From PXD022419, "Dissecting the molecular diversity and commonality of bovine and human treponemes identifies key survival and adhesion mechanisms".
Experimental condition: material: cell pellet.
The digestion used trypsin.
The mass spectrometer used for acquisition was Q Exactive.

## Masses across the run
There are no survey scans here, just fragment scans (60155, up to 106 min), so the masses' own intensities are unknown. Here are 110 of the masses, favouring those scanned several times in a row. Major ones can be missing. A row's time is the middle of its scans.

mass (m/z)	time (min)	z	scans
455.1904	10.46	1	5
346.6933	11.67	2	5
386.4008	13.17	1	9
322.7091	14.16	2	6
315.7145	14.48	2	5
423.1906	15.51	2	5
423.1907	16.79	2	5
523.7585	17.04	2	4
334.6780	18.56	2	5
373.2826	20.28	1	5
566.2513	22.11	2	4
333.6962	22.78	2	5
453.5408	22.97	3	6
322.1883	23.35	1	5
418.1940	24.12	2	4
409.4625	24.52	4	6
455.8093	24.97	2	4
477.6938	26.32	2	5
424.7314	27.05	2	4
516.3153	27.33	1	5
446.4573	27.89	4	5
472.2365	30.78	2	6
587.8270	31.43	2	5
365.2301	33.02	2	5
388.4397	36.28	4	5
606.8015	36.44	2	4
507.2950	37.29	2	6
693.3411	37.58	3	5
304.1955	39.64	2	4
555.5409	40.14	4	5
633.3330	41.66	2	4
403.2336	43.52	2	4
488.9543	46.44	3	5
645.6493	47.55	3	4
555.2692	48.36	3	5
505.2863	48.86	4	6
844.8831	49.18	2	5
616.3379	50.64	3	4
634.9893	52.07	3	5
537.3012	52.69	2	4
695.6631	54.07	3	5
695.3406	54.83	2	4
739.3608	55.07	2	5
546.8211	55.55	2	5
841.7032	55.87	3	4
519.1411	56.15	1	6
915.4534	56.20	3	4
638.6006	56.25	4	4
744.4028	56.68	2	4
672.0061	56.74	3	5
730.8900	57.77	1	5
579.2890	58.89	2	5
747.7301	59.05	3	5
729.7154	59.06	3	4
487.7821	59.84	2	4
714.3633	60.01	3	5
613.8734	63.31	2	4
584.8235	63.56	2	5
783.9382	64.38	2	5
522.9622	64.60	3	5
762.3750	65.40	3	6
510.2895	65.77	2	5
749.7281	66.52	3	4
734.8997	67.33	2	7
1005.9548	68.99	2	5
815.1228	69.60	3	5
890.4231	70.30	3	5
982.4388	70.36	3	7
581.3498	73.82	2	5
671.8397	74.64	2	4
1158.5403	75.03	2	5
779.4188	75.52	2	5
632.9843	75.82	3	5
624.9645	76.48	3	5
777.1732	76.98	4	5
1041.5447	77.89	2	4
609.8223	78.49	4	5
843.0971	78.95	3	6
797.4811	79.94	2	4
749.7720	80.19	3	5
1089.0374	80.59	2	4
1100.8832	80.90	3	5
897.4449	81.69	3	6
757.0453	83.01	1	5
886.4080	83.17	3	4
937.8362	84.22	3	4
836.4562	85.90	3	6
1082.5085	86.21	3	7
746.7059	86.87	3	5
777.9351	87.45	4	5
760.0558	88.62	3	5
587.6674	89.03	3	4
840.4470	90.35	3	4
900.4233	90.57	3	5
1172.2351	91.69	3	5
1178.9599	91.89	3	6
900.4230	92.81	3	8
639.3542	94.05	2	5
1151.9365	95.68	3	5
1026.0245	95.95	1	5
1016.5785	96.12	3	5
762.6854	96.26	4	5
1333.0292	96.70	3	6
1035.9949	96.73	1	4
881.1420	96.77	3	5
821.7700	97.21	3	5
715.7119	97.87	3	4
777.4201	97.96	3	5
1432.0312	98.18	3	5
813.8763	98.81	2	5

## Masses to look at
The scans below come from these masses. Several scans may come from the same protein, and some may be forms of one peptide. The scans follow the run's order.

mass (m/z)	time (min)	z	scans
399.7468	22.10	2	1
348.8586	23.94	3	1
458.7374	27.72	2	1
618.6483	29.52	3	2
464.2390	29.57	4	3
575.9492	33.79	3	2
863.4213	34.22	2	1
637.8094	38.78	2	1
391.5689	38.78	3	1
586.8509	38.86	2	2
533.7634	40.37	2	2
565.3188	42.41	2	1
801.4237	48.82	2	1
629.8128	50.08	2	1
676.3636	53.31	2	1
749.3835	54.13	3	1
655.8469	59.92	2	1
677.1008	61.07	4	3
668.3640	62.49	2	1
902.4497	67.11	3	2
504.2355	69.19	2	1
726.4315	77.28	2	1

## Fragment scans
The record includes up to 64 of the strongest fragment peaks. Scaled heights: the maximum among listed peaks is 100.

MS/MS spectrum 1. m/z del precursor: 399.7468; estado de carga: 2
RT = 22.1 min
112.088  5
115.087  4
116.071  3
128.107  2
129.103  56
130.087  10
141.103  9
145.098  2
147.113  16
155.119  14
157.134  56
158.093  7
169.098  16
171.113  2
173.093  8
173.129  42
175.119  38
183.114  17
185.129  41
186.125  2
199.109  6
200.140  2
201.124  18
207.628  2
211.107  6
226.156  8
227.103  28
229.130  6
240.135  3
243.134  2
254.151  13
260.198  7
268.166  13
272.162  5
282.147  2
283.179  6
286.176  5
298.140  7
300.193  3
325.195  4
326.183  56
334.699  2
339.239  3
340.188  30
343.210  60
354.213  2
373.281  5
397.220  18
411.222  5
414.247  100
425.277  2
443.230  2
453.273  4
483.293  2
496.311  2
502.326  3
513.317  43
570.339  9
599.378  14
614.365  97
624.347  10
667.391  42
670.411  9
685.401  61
Candidate sequences:
1) IATVAPAR (99%)
Ion assignments: 175.119 = y(1), 343.210 = y(3), 414.247 = y(4), 207.628 = y(4)++, 513.317 = y(5), 614.365 = y(6), 685.401 = y(7), 185.129 = b(2), 286.176 = b(3), 158.093 = y(1)-NH3, 229.130 = y(2)-NH3, 326.183 = y(3)-NH3, 397.220 = y(4)-NH3, 667.391 = y(7)-H2O, 268.166 = b(3)-H2O, 157.134 = a(2), 141.103 = AP-CO internal, 145.098 = AT-CO internal, 169.098 = AP internal, 171.113 = VA internal, 173.093 = AT internal, 173.129 = TV-CO internal, 183.114 = TV-H2O internal, 201.124 = TV internal, 240.135 = APA internal, 254.151 = ATV-H2O internal, 272.162 = ATV internal, 112.088 = imm R-NH3
Another precursor seems to contribute: KAPELLK (2+, m/z 399.76): 147.113 = y(1), 200.140 = b(2), 260.198 = y(2), 373.281 = y(3), 502.326 = y(4), 599.378 = y(5), 670.411 = y(6)

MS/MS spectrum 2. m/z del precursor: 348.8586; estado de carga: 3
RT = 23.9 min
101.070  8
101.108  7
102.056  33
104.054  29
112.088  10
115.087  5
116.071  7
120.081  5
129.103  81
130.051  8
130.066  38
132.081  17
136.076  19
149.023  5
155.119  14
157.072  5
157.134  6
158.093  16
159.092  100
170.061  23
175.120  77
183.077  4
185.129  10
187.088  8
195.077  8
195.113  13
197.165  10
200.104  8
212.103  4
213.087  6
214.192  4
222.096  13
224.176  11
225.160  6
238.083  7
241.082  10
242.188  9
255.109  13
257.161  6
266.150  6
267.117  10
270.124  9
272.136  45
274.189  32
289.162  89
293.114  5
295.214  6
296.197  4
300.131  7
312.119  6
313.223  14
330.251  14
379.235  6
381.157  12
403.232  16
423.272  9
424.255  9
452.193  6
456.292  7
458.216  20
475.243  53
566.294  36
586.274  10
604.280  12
Candidate sequences:
1) KLAQEWNR (99%)
Ion assignments: 175.120 = y(1), 289.162 = y(2), 475.243 = y(3), 604.280 = y(4), 242.188 = b(2), 313.223 = b(3), 158.093 = y(1)-NH3, 272.136 = y(2)-NH3, 458.216 = y(3)-NH3, 586.274 = y(4)-H2O, 224.176 = b(2)-H2O, 225.160 = b(2)-NH3, 295.214 = b(3)-H2O, 296.197 = b(3)-NH3, 423.272 = b(4)-H2O, 424.255 = b(4)-NH3, 101.108 = a(1), 214.192 = a(2), 157.134 = LA-CO internal, 185.129 = LA internal, 200.104 = AQ internal, 101.070 = imm Q, 102.056 = imm E, 112.088 = imm R-NH3, 159.092 = imm W

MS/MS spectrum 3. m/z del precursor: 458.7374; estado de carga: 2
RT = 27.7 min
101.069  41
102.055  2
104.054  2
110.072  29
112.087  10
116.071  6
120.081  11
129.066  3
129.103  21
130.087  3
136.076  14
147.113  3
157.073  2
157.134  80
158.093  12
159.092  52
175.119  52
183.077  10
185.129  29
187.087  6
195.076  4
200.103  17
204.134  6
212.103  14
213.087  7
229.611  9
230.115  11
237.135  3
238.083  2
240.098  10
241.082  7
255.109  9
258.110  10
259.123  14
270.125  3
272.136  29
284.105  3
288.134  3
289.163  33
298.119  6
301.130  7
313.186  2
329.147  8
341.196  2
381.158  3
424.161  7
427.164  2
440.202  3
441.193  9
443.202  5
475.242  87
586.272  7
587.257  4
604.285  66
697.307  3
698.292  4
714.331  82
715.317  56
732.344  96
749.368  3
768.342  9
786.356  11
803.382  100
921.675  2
Against scan 2, the neutral mass is about 128.09 Da lighter. Shared peaks include that scan's y(1), y(2), y(3) and y(4). Moved by the same mass: that scan's b(3) to 185.129 (b(2) here).
Candidate sequences:
1) LAQEWNR (99%)
Ion assignments: 175.119 = y(1), 289.163 = y(2), 475.242 = y(3), 604.285 = y(4), 732.344 = y(5), 803.382 = y(6), 185.129 = b(2), 313.186 = b(3), 158.093 = y(1)-NH3, 272.136 = y(2)-NH3, 586.272 = y(4)-H2O, 587.257 = y(4)-NH3, 714.331 = y(5)-H2O, 715.317 = y(5)-NH3, 786.356 = y(6)-NH3, 157.134 = a(2), 200.103 = AQ internal, 230.115 = QE-CO internal, 240.098 = QE-H2O internal, 258.110 = QE internal, 301.130 = WN internal, 329.147 = AQE internal, 102.055 = imm E, 112.087 = imm R-NH3, 159.092 = imm W

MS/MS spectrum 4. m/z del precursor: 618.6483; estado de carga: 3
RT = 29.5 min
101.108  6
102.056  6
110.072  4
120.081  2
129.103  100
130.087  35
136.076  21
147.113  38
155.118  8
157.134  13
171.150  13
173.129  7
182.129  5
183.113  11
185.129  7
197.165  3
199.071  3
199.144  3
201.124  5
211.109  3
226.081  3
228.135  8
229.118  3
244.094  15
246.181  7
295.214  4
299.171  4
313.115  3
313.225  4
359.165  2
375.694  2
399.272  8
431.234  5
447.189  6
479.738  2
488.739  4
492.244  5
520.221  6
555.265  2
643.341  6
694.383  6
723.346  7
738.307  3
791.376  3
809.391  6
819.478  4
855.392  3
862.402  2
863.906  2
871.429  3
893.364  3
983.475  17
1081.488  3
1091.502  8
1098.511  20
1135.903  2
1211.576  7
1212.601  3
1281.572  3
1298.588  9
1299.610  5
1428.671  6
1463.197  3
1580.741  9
Candidate sequences:
1) KALNESLDSSDREYVK (99%)
Ion assignments: 147.113 = y(1), 246.181 = y(2), 694.383 = y(5), 983.475 = y(8), 492.244 = y(8)++, 1098.511 = y(9), 1211.576 = y(10), 313.225 = b(3), 643.341 = b(6), 479.738 = b(9)++, 723.346 = b(13)++, 129.103 = y(1)-H2O, 130.087 = y(1)-NH3, 1081.488 = y(9)-NH3, 1281.572 = y(11)-NH3, 182.129 = b(2)-H2O, 183.113 = b(2)-NH3, 295.214 = b(3)-H2O, 1299.610 = b(12)-NH3, 1428.671 = b(13)-NH3, 101.108 = a(1), 157.134 = AL-CO internal, 173.129 = SL-CO internal, 185.129 = AL internal, 201.124 = SL internal, 226.081 = NE-H2O internal, 228.135 = LN internal, 229.118 = LD internal, 244.094 = NE internal, 299.171 = ALN internal, 359.165 = SDR internal, 102.056 = imm E, 136.076 = imm Y

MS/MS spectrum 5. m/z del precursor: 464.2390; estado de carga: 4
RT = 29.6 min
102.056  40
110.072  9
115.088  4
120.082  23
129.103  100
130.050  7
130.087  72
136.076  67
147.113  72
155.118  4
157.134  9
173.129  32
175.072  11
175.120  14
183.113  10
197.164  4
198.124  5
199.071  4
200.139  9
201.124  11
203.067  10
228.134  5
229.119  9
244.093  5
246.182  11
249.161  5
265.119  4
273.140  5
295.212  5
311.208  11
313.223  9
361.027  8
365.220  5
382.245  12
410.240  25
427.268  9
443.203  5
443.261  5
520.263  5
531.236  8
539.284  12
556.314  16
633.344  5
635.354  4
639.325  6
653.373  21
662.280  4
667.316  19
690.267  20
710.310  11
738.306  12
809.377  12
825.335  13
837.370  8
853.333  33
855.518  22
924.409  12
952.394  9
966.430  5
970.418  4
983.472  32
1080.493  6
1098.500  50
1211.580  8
Same neutral mass as scan 4, at another charge and at about the same time. Recurring here: scan 4's b(3), y(1), y(2), y(8), y(9) and y(10).
Candidate sequences:
1) KALNESLDSSDREYVK (99%)
Ion assignments: 147.113 = y(1), 246.182 = y(2), 983.472 = y(8), 1098.500 = y(9), 1211.580 = y(10), 200.139 = b(2), 313.223 = b(3), 427.268 = b(4), 556.314 = b(5), 129.103 = y(1)-H2O, 130.087 = y(1)-NH3, 1080.493 = y(9)-H2O, 183.113 = b(2)-NH3, 295.212 = b(3)-H2O, 410.240 = b(4)-NH3, 539.284 = b(5)-NH3, 173.129 = SL-CO internal, 175.072 = SS internal, 201.124 = SL internal, 203.067 = DS internal, 228.134 = LN internal, 229.119 = LD internal, 244.093 = NE internal, 102.056 = imm E, 136.076 = imm Y

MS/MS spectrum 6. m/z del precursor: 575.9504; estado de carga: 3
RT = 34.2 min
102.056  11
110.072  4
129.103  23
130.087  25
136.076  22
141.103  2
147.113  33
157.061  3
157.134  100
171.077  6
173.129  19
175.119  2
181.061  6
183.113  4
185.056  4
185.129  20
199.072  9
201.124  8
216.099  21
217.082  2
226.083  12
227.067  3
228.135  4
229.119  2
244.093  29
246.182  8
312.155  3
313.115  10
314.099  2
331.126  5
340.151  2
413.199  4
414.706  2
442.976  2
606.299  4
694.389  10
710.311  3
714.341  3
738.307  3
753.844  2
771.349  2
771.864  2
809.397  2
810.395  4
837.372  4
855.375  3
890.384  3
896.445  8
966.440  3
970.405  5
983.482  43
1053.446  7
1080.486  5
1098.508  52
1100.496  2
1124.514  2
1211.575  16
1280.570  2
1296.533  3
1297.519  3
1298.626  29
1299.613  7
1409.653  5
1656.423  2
Against scan 4, this peptide measures about 128.09 Da lighter. Recurring here: that scan's y(1), y(2), y(5), y(8) and y(9). Shifted by that mass: scan 4's b(3) to 185.129 (b(2) here).
Candidate sequences:
1) ALNESLDSSDREYVK (99%)
Ion assignments: 147.113 = y(1), 246.182 = y(2), 694.389 = y(5), 896.445 = y(7), 983.482 = y(8), 1098.508 = y(9), 606.299 = y(10)++, 1298.626 = y(11), 714.341 = y(12)++, 185.129 = b(2), 129.103 = y(1)-H2O, 130.087 = y(1)-NH3, 1409.653 = y(12)-H2O, 157.134 = a(2), 173.129 = SL-CO internal, 183.113 = SL-H2O internal, 199.072 = ES-H2O internal, 201.124 = SL internal, 216.099 = NE-CO internal, 217.082 = ES internal, 226.083 = NE-H2O internal, 228.135 = LN internal, 229.119 = LD internal, 244.093 = NE internal, 313.115 = NES-H2O internal, 331.126 = NES internal, 102.056 = imm E, 136.076 = imm Y

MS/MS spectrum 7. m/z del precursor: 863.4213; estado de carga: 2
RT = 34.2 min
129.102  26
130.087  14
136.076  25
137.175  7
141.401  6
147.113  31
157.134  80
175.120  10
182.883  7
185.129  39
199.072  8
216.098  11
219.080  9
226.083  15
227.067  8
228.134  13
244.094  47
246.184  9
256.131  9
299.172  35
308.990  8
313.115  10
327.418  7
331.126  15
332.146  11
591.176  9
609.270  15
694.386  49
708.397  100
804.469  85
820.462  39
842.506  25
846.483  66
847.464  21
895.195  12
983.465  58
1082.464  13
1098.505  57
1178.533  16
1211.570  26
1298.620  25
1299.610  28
Same neutral mass as scan 6, in a different charge state and at about the same time. Recurring here: that scan's b(2), y(1), y(2), y(5), y(8), y(9) and y(11).
Candidate sequences:
1) ALNESLDSSDREYVK (99%)
Ion assignments: 147.113 = y(1), 246.184 = y(2), 694.386 = y(5), 983.465 = y(8), 1098.505 = y(9), 1211.570 = y(10), 1298.620 = y(11), 185.129 = b(2), 299.172 = b(3), 129.102 = y(1)-H2O, 130.087 = y(1)-NH3, 157.134 = a(2), 216.098 = NE-CO internal, 226.083 = NE-H2O internal, 228.134 = LN internal, 244.094 = NE internal, 313.115 = NES-H2O internal, 331.126 = NES internal, 136.076 = imm Y

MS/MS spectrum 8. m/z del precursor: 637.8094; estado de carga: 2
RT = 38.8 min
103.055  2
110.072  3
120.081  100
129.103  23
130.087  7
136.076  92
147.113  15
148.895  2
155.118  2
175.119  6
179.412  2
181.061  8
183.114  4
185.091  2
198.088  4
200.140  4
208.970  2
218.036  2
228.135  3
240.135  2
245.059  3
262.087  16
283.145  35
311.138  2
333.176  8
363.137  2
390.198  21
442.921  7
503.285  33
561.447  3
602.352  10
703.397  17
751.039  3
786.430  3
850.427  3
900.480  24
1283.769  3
Candidate sequences:
1) FYNM(ox)TVLGGEK (99%)
Ion assignments: 147.113 = y(1), 333.176 = y(3), 390.198 = y(4), 503.285 = y(5), 602.352 = y(6), 703.397 = y(7), 850.427 = y(8), 311.138 = b(2), 129.103 = y(1)-H2O, 130.087 = y(1)-NH3, 786.430 = y(8)-CH4SO, 900.480 = y(9)-CH4SO, 283.145 = a(2), 228.135 = LGG internal, 262.087 = NM(ox) internal, 120.081 = imm F, 136.076 = imm Y

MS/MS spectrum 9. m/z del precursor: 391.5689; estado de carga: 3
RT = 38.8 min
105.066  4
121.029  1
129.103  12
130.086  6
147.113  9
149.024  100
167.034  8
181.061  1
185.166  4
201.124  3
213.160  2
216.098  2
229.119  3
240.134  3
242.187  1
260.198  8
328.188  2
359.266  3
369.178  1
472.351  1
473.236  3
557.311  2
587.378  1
Candidate sequences:
1) SQKELDLVLK (99%)
Ion assignments: 147.113 = y(1), 260.198 = y(2), 359.266 = y(3), 472.351 = y(4), 587.378 = y(5), 216.098 = b(2), 473.236 = b(4), 129.103 = y(1)-H2O, 130.086 = y(1)-NH3, 242.187 = y(2)-H2O

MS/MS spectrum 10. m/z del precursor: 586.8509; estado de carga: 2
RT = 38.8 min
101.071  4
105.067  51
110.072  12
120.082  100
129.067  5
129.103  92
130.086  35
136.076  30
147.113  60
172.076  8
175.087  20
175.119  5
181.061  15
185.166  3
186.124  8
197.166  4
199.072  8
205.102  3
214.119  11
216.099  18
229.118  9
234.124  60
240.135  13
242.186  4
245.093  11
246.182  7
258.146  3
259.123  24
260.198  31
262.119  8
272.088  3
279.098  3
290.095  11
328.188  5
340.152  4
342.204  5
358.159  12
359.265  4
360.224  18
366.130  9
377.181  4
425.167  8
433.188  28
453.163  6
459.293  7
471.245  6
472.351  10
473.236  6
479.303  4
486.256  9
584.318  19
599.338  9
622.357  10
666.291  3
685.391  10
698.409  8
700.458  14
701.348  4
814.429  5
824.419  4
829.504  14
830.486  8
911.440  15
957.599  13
Same neutral mass as scan 9, in a different charge state and at about the same time. Shared peaks include that scan's b(2), b(4), y(1), y(2), y(3) and y(4).
Candidate sequences:
1) SQKELDLVLK (99%)
Ion assignments: 147.113 = y(1), 260.198 = y(2), 359.265 = y(3), 472.351 = y(4), 700.458 = y(6), 829.504 = y(7), 957.599 = y(8), 479.303 = y(8)++, 216.099 = b(2), 473.236 = b(4), 701.348 = b(6), 814.429 = b(7), 129.103 = y(1)-H2O, 130.086 = y(1)-NH3, 242.186 = y(2)-H2O, 199.072 = b(2)-NH3, 328.188 = DLV internal, 340.152 = ELD-H2O internal, 342.204 = LDL internal, 358.159 = ELD internal, 471.245 = ELDL internal, 486.256 = KELD internal, 101.071 = imm Q
Another precursor seems to contribute: NFSSDYVNVK (2+, m/z 586.79): 246.182 = y(2), 262.119 = b(2), 360.224 = y(3), 459.293 = y(4), 622.357 = y(5), 824.419 = y(7)

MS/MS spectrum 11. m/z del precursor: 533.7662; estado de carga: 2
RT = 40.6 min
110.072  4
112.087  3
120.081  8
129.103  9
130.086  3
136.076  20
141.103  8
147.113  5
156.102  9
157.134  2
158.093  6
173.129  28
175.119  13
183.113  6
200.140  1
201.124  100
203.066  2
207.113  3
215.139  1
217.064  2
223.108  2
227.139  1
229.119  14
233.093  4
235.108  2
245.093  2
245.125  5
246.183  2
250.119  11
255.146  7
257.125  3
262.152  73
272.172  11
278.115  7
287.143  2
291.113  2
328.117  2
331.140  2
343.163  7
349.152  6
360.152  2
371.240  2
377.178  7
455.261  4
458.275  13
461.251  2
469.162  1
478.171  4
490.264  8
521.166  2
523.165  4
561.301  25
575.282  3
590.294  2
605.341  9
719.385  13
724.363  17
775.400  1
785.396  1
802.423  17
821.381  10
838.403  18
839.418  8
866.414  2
Candidate sequences:
1) DINYALDSR (99%)
Ion assignments: 175.119 = y(1), 262.152 = y(2), 377.178 = y(3), 490.264 = y(4), 561.301 = y(5), 724.363 = y(6), 838.403 = y(7), 229.119 = b(2), 343.163 = b(3), 158.093 = y(1)-NH3, 245.125 = y(2)-NH3, 360.152 = y(3)-NH3, 821.381 = y(7)-NH3, 201.124 = a(2), 203.066 = DS internal, 207.113 = YA-CO internal, 235.108 = YA internal, 250.119 = NY-CO internal, 278.115 = NY internal, 349.152 = NYA internal, 112.087 = imm R-NH3, 136.076 = imm Y
Another precursor seems to contribute: SIM(ox)NFSVPR (2+, m/z 533.77): 272.172 = y(2), 371.240 = y(3), 458.275 = y(4), 605.341 = y(5), 719.385 = y(6)

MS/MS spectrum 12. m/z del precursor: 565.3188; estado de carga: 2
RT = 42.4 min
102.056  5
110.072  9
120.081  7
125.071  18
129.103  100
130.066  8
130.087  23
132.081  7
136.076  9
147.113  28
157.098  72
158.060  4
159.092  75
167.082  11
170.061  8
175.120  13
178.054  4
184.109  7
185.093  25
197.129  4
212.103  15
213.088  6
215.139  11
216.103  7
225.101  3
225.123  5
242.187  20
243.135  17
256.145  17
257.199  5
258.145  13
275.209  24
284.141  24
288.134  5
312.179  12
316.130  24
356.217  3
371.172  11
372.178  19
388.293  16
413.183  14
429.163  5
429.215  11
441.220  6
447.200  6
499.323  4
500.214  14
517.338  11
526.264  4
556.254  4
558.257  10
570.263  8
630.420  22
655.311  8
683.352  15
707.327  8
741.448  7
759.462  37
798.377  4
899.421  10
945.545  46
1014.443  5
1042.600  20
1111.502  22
Candidate sequences:
1) SPWEIELKK (99%)
Ion assignments: 147.113 = y(1), 275.209 = y(2), 388.293 = y(3), 517.338 = y(4), 630.420 = y(5), 759.462 = y(6), 945.545 = y(7), 1042.600 = y(8), 185.093 = b(2), 371.172 = b(3), 500.214 = b(4), 129.103 = y(1)-H2O, 130.087 = y(1)-NH3, 257.199 = y(2)-H2O, 499.323 = y(4)-H2O, 741.448 = y(6)-H2O, 167.082 = b(2)-H2O, 157.098 = a(2), 215.139 = EI-CO internal, 225.123 = EI-H2O internal, 242.187 = LK internal, 243.135 = EI internal, 256.145 = PW-CO internal, 284.141 = PW internal, 288.134 = WE-CO internal, 316.130 = WE internal, 356.217 = IEL internal, 372.178 = EIE internal, 413.183 = PWE internal, 429.215 = WEI internal, 526.264 = PWEI internal, 558.257 = WEIE internal, 655.311 = PWEIE internal, 102.056 = imm E, 159.092 = imm W
Another precursor seems to contribute: SGILPNPDTDIEEHR (3+, m/z 564.95): 175.120 = y(1), 258.145 = b(3), 312.179 = y(2), 441.220 = y(3), 570.263 = y(4), 683.352 = y(5), 798.377 = y(6), 899.421 = y(7), 1111.502 = y(9)

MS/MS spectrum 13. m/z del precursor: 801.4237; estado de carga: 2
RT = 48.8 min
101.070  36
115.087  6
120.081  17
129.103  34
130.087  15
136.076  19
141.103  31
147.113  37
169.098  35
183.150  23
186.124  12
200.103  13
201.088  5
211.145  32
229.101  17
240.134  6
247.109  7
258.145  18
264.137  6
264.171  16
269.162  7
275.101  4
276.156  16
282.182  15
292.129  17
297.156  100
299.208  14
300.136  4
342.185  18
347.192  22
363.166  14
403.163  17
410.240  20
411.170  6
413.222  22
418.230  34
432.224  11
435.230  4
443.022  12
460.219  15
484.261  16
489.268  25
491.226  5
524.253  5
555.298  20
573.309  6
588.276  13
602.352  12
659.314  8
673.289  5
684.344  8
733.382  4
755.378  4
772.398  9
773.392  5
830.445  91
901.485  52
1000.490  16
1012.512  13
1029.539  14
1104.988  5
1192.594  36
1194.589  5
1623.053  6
Candidate sequences:
1) IPAQYQAPMLAAAEK (99%)
Ion assignments: 147.113 = y(1), 276.156 = y(2), 347.192 = y(3), 418.230 = y(4), 489.268 = y(5), 602.352 = y(6), 733.382 = y(7), 830.445 = y(8), 901.485 = y(9), 1029.539 = y(10), 1192.594 = y(11), 211.145 = b(2), 282.182 = b(3), 410.240 = b(4), 573.309 = b(5), 772.398 = b(7), 1000.490 = b(9), 129.103 = y(1)-H2O, 130.087 = y(1)-NH3, 258.145 = y(2)-H2O, 1012.512 = y(10)-NH3, 264.171 = b(3)-H2O, 555.298 = b(5)-H2O, 684.344 = b(6)-NH3, 755.378 = b(7)-NH3, 183.150 = a(2), 141.103 = PA-CO internal, 169.098 = PA internal, 200.103 = AQ internal, 201.088 = AE internal, 229.101 = PM internal, 264.137 = QY-CO internal, 292.129 = QY internal, 297.156 = PAQ internal, 300.136 = APM internal, 342.185 = PML internal, 363.166 = AQY internal, 413.222 = APML internal, 460.219 = PAQY internal, 484.261 = PMLAA internal, 491.226 = AQYQ internal, 588.276 = PAQYQ internal, 659.314 = PAQYQA internal, 101.070 = imm Q, 136.076 = imm Y

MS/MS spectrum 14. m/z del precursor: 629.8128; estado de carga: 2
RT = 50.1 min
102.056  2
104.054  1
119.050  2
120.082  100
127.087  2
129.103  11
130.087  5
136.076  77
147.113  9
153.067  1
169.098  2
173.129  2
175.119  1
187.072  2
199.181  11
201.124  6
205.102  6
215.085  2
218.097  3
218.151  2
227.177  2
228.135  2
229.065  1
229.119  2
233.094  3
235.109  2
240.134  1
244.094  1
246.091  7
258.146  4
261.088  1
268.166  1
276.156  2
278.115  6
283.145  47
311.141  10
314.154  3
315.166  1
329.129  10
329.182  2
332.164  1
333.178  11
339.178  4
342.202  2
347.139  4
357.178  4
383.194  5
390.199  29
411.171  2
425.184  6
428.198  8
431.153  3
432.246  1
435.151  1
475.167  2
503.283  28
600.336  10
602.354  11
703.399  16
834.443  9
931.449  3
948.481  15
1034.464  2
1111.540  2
Relative to scan 8, the neutral mass is about 15.99 Da lighter. Recurring here: that scan's b(2), y(1), y(3), y(4), y(5), y(6) and y(7). Moved by the same mass: that scan's y(8) to 834.443.
Candidate sequences:
1) FYNMTVLGGEK (99%)
Ion assignments: 147.113 = y(1), 276.156 = y(2), 333.178 = y(3), 390.199 = y(4), 503.283 = y(5), 602.354 = y(6), 703.399 = y(7), 834.443 = y(8), 948.481 = y(9), 1111.540 = y(10), 311.141 = b(2), 425.184 = b(3), 129.103 = y(1)-H2O, 130.087 = y(1)-NH3, 258.146 = y(2)-H2O, 315.166 = y(3)-H2O, 931.449 = y(9)-NH3, 283.145 = a(2), 173.129 = TV-CO internal, 187.072 = GE internal, 201.124 = TV internal, 205.102 = MT-CO internal, 215.085 = MT-H2O internal, 218.097 = NM-CO internal, 228.135 = LGG internal, 233.094 = MT internal, 244.094 = GGE internal, 246.091 = NM internal, 278.115 = YN internal, 314.154 = MTV-H2O internal, 329.129 = NMT-H2O internal, 332.164 = MTV internal, 347.139 = NMT internal, 357.178 = LGGE internal, 102.056 = imm E, 104.054 = imm M, 120.082 = imm F, 136.076 = imm Y

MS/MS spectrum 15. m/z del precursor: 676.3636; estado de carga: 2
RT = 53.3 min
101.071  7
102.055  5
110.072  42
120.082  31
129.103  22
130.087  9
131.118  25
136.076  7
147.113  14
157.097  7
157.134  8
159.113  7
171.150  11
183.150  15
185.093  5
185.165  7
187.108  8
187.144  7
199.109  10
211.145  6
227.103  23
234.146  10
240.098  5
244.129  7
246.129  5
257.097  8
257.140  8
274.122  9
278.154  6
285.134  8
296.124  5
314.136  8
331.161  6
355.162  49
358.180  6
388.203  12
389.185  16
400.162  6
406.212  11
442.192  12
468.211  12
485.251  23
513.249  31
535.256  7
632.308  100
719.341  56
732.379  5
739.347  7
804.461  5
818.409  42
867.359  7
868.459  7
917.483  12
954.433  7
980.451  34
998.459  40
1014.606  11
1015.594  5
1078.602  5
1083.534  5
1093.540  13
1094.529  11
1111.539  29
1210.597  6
Candidate sequences:
1) IC(cam)PIM(ox)AGFVISK (90%)
Ion assignments: 147.113 = y(1), 234.146 = y(2), 868.459 = y(8), 1078.602 = y(10), 274.122 = b(2), 129.103 = y(1)-H2O, 130.087 = y(1)-NH3, 804.461 = y(8)-CH4SO, 1014.606 = y(10)-CH4SO, 246.129 = a(2), 120.082 = imm F
Another precursor seems to contribute: IDFHPETGTLVVSPEQMK (3+, m/z 676.68): 278.154 = y(2), 406.212 = y(3), 513.249 = b(4), 535.256 = y(4), 632.308 = y(5), 719.341 = y(6), 739.347 = b(6), 818.409 = y(7), 917.483 = y(8), 998.459 = b(9), 1111.539 = b(10)

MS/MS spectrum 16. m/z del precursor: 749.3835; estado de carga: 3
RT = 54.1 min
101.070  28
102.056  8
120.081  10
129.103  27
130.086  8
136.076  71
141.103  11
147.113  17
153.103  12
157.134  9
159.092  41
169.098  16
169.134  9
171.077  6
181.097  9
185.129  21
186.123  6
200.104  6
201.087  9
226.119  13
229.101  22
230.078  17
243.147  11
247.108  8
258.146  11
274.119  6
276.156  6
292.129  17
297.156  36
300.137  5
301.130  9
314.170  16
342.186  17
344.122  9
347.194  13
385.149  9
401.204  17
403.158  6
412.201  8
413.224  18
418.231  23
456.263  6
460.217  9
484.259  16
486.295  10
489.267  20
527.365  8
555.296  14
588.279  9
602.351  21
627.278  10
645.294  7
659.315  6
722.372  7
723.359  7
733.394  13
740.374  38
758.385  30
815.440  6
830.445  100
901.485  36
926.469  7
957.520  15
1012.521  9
Relative to scan 13, the neutral mass is about 644.30 Da heavier. The peaks in common include that scan's y(2), y(3), y(4), y(5), y(6), y(7), y(8) and y(9). Moved by the same mass: scan 13's b(3) to 926.469 (b(8) here).
Candidate sequences:
1) ESWNKIPAQYQAPMLAAAEK (99%)
Ion assignments: 147.113 = y(1), 276.156 = y(2), 347.194 = y(3), 418.231 = y(4), 489.267 = y(5), 602.351 = y(6), 733.394 = y(7), 830.445 = y(8), 901.485 = y(9), 403.158 = b(3), 645.294 = b(5), 758.385 = b(6), 926.469 = b(8), 129.103 = y(1)-H2O, 130.086 = y(1)-NH3, 258.146 = y(2)-H2O, 401.204 = y(4)-NH3, 1012.521 = y(10)-NH3, 385.149 = b(3)-H2O, 740.374 = b(6)-H2O, 102.056 = a(1), 141.103 = PA-CO internal, 157.134 = LA-CO internal, 169.098 = PA internal, 185.129 = LA internal, 200.104 = AQ internal, 201.087 = AE internal, 229.101 = PM internal, 243.147 = NK internal, 274.119 = SW internal, 292.129 = QY internal, 297.156 = PAQ internal, 300.137 = APM internal, 301.130 = WN internal, 342.186 = PML internal, 413.224 = APML internal, 460.217 = PAQY internal, 484.259 = PMLAA internal, 555.296 = PMLAAA internal, 588.279 = PAQYQ internal, 659.315 = PAQYQA internal, 101.070 = imm Q, 136.076 = imm Y, 159.092 = imm W

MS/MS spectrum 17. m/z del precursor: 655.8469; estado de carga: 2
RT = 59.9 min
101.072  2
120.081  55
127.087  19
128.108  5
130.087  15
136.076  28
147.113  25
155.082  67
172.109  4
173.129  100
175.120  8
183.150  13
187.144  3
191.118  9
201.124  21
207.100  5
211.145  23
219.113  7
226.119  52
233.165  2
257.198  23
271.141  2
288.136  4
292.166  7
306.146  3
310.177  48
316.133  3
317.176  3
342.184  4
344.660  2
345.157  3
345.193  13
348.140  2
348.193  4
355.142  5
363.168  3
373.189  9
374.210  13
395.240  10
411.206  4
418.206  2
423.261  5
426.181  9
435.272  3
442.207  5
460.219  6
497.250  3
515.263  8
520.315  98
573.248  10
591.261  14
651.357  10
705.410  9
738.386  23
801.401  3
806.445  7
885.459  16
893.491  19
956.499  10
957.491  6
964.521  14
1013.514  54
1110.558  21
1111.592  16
Candidate sequences:
1) SLPGAFSMPLYK (99%)
Ion assignments: 147.113 = y(1), 310.177 = y(2), 423.261 = y(3), 520.315 = y(4), 651.357 = y(5), 738.386 = y(6), 885.459 = y(7), 956.499 = y(8), 1013.514 = y(9), 1110.558 = y(10), 201.124 = b(2), 130.087 = y(1)-NH3, 292.166 = y(2)-H2O, 173.129 = a(2), 127.087 = PG-CO internal, 155.082 = PG internal, 183.150 = LP-CO internal, 191.118 = AF-CO internal, 211.145 = LP internal, 219.113 = AF internal, 226.119 = PGA internal, 288.136 = AFS-H2O internal, 306.146 = AFS internal, 316.133 = SMP internal, 342.184 = MPL internal, 363.168 = GAFS internal, 373.189 = PGAF internal, 374.210 = PLY internal, 460.219 = PGAFS internal, 591.261 = PGAFSM internal, 120.081 = imm F, 136.076 = imm Y
Another precursor seems to contribute: SIFASTGNVFLR (2+, m/z 656.36): 175.120 = y(1), 348.193 = b(3), 435.272 = y(3), 705.410 = y(6), 893.491 = y(8), 964.521 = y(9), 1111.592 = y(10)

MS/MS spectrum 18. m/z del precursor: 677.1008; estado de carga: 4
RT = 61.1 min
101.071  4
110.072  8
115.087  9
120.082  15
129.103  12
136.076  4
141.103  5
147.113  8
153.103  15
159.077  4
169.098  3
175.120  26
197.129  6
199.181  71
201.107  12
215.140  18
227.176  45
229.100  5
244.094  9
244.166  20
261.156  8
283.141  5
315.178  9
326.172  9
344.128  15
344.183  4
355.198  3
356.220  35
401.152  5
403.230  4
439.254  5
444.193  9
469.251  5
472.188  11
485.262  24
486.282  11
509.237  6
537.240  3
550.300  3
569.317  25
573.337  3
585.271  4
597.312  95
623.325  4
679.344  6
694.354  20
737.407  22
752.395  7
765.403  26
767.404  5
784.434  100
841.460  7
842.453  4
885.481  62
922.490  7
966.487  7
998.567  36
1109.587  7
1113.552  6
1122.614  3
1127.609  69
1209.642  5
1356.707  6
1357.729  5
Candidate sequences:
1) SARPGQPAPMDGAIFSSLGLHELEPK (99%)
Ion assignments: 147.113 = y(1), 244.166 = y(2), 752.395 = y(6), 922.490 = y(8), 1122.614 = y(10), 1209.642 = y(11), 1356.707 = y(12), 159.077 = b(2), 315.178 = b(3), 469.251 = b(5), 597.312 = b(6), 694.354 = b(7), 765.403 = b(8), 129.103 = y(1)-H2O, 355.198 = y(3)-H2O, 569.317 = a(6), 737.407 = a(8), 244.094 = DGA internal, 283.141 = PGQ internal, 344.128 = PMD internal, 401.152 = PMDG internal, 472.188 = PMDGA internal, 509.237 = HELE internal, 585.271 = PMDGAI internal, 101.071 = imm Q, 110.072 = imm H, 120.082 = imm F
Another precursor seems to contribute: IIEITPNGIIDR (2+, m/z 677.39): 175.120 = y(1), 227.176 = b(2), 356.220 = b(3), 403.230 = y(3), 573.337 = y(5), 784.434 = y(7), 885.481 = y(8), 998.567 = y(9), 1127.609 = y(10)

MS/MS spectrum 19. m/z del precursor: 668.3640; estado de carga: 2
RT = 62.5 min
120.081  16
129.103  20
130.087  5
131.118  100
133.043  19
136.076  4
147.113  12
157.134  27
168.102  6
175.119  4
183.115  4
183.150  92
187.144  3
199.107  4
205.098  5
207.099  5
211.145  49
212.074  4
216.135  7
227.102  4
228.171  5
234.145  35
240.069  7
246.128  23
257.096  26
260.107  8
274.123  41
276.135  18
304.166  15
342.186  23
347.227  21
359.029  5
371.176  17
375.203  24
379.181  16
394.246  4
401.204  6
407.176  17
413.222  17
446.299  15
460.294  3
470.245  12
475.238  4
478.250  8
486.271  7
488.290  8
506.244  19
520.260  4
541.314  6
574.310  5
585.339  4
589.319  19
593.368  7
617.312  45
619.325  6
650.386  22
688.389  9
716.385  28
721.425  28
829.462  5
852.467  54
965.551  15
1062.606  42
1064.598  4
Against scan 15, the neutral mass is about 16.00 Da lighter. The peaks in common include that scan's b(2), y(1) and y(2). Shifted by that mass: that scan's y(8) to 852.467, y(10) to 1062.606.
Candidate sequences:
1) IC(cam)PIMAGFVISK (98%)
Ion assignments: 147.113 = y(1), 234.145 = y(2), 347.227 = y(3), 446.299 = y(4), 593.368 = y(5), 650.386 = y(6), 721.425 = y(7), 852.467 = y(8), 965.551 = y(9), 1062.606 = y(10), 274.123 = b(2), 371.176 = b(3), 129.103 = y(1)-H2O, 130.087 = y(1)-NH3, 216.135 = y(2)-H2O, 246.128 = a(2), 260.107 = MAG internal, 276.135 = AGF internal, 304.166 = GFV internal, 342.186 = PIM internal, 375.203 = AGFV internal, 407.176 = MAGF internal, 413.222 = PIMA internal, 470.245 = PIMAG internal, 617.312 = PIMAGF internal, 120.081 = imm F, 133.043 = imm C(cam)

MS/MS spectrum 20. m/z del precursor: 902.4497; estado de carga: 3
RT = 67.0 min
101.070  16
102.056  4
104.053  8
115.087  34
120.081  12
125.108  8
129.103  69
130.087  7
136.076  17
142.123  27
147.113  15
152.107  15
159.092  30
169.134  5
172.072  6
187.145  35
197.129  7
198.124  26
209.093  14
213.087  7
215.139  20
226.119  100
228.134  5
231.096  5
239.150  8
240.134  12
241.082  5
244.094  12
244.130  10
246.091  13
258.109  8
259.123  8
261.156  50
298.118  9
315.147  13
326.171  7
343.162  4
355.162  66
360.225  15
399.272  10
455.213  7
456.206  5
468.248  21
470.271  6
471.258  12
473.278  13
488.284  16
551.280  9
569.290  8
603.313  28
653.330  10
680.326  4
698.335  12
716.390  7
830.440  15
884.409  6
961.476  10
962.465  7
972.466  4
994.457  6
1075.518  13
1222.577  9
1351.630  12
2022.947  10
Candidate sequences:
1) LTPQELTEWQKEFNMNIDQVNK (99%)
Ion assignments: 147.113 = y(1), 261.156 = y(2), 360.225 = y(3), 488.284 = y(4), 603.313 = y(5), 716.390 = y(6), 830.440 = y(7), 961.476 = y(8), 1075.518 = y(9), 1222.577 = y(10), 1351.630 = y(11), 215.139 = b(2), 569.290 = b(5), 129.103 = y(1)-H2O, 130.087 = y(1)-NH3, 244.130 = y(2)-NH3, 470.271 = y(4)-H2O, 471.258 = y(4)-NH3, 197.129 = b(2)-H2O, 551.280 = b(5)-H2O, 187.145 = a(2), 343.162 = NID internal, 355.162 = PQE internal, 456.206 = TPQE internal, 468.248 = PQEL internal, 698.335 = PQELTE internal, 101.070 = imm Q, 102.056 = imm E, 104.053 = imm M, 120.081 = imm F, 159.092 = imm W

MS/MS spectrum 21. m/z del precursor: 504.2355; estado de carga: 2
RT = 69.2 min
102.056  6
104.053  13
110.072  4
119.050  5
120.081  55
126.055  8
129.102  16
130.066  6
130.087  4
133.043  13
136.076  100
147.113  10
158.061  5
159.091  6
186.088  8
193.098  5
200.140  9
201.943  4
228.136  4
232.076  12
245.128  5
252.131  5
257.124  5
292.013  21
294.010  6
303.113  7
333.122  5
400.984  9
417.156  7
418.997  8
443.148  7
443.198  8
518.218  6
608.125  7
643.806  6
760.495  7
Candidate sequences: none found

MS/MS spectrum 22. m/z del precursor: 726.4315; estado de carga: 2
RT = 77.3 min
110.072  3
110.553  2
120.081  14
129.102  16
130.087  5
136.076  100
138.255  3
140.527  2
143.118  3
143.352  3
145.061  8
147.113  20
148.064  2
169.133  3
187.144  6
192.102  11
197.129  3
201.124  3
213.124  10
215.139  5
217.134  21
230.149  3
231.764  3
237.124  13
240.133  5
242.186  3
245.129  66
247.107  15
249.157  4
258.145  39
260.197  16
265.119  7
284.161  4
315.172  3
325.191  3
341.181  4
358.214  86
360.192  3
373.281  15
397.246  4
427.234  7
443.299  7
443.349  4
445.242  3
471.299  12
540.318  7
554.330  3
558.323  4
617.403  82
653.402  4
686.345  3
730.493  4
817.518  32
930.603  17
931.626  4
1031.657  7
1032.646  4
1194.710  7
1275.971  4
Candidate sequences:
1) SGIYTLSLPFLIK (99%)
Ion assignments: 147.113 = y(1), 260.197 = y(2), 373.281 = y(3), 617.403 = y(5), 730.493 = y(6), 817.518 = y(7), 930.603 = y(8), 1031.657 = y(9), 1194.710 = y(10), 145.061 = b(2), 258.145 = b(3), 129.102 = y(1)-H2O, 130.087 = y(1)-NH3, 242.186 = y(2)-H2O, 240.133 = b(3)-H2O, 230.149 = a(3), 187.144 = TL-CO internal, 197.129 = TL-H2O internal, 201.124 = LS internal, 215.139 = TL internal, 217.134 = PF-CO internal, 237.124 = YT-CO internal, 245.129 = PF internal, 247.107 = YT-H2O internal, 265.119 = YT internal, 358.214 = LPF internal, 445.242 = SLPF internal, 471.299 = LPFL internal, 120.081 = imm F, 136.076 = imm Y

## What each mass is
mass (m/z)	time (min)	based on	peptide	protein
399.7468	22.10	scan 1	IATVAPAR	TRAP transporter substrate-binding protein DctP (A0AAE6ITT1)
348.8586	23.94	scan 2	KLAQEWNR	TRAP transporter substrate-binding protein DctP (A0AAE6ITT1)
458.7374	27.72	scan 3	LAQEWNR	TRAP transporter substrate-binding protein DctP (A0AAE6ITT1)
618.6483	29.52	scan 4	KALNESLDSSDREYVK	TRAP transporter substrate-binding protein DctP (A0AAE6ITT1)
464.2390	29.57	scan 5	KALNESLDSSDREYVK	TRAP transporter substrate-binding protein DctP (A0AAE6ITT1)
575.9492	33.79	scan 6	ALNESLDSSDREYVK	TRAP transporter substrate-binding protein DctP (A0AAE6ITT1)
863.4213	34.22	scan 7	ALNESLDSSDREYVK	TRAP transporter substrate-binding protein DctP (A0AAE6ITT1)
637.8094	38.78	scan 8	FYNM(ox)TVLGGEK	TRAP transporter substrate-binding protein DctP (A0AAE6ITT1)
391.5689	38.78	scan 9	SQKELDLVLK	TRAP transporter substrate-binding protein DctP (A0AAE6ITT1)
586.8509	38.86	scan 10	SQKELDLVLK	TRAP transporter substrate-binding protein DctP (A0AAE6ITT1)
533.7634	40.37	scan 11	DINYALDSR	TRAP transporter substrate-binding protein DctP (A0AAE6ITT1)
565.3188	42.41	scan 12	SPWEIELKK	TRAP transporter substrate-binding protein DctP (A0AAE6ITT1)
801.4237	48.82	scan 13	IPAQYQAPMLAAAEK	TRAP transporter substrate-binding protein DctP (A0AAE6ITT1)
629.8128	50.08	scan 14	FYNMTVLGGEK	TRAP transporter substrate-binding protein DctP (A0AAE6ITT1)
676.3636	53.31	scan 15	IC(cam)PIM(ox)AGFVISK	TRAP transporter substrate-binding protein DctP (A0AAE6ITT1)
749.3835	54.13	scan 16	ESWNKIPAQYQAPMLAAAEK	TRAP transporter substrate-binding protein DctP (A0AAE6ITT1)
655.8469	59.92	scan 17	SLPGAFSMPLYK	TRAP transporter substrate-binding protein DctP (A0AAE6ITT1)
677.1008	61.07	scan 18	SARPGQPAPMDGAIFSSLGLHELEPK	TRAP transporter substrate-binding protein DctP (A0AAE6ITT1)
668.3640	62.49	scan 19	IC(cam)PIMAGFVISK	TRAP transporter substrate-binding protein DctP (A0AAE6ITT1)
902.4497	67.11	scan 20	LTPQELTEWQKEFNMNIDQVNK	TRAP transporter substrate-binding protein DctP (A0AAE6ITT1)
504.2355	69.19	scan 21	not assigned	-
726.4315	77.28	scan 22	SGIYTLSLPFLIK	TRAP transporter substrate-binding protein DctP (A0AAE6ITT1)

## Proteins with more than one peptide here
- Scans 1, 2, 3, 4, 5, 6, 7, 8, 9, 10, 11, 12, 13, 14, 15, 16, 17, 18, 19, 20 and 22: 16 peptides of TRAP transporter substrate-binding protein DctP (FUT82_07170, A0AAE6ITT1, Treponema phagedenis). These scans cover residues 30-53, 63-73, 81-129, 230-270, 273-288 and 300-333 of its 341 residues.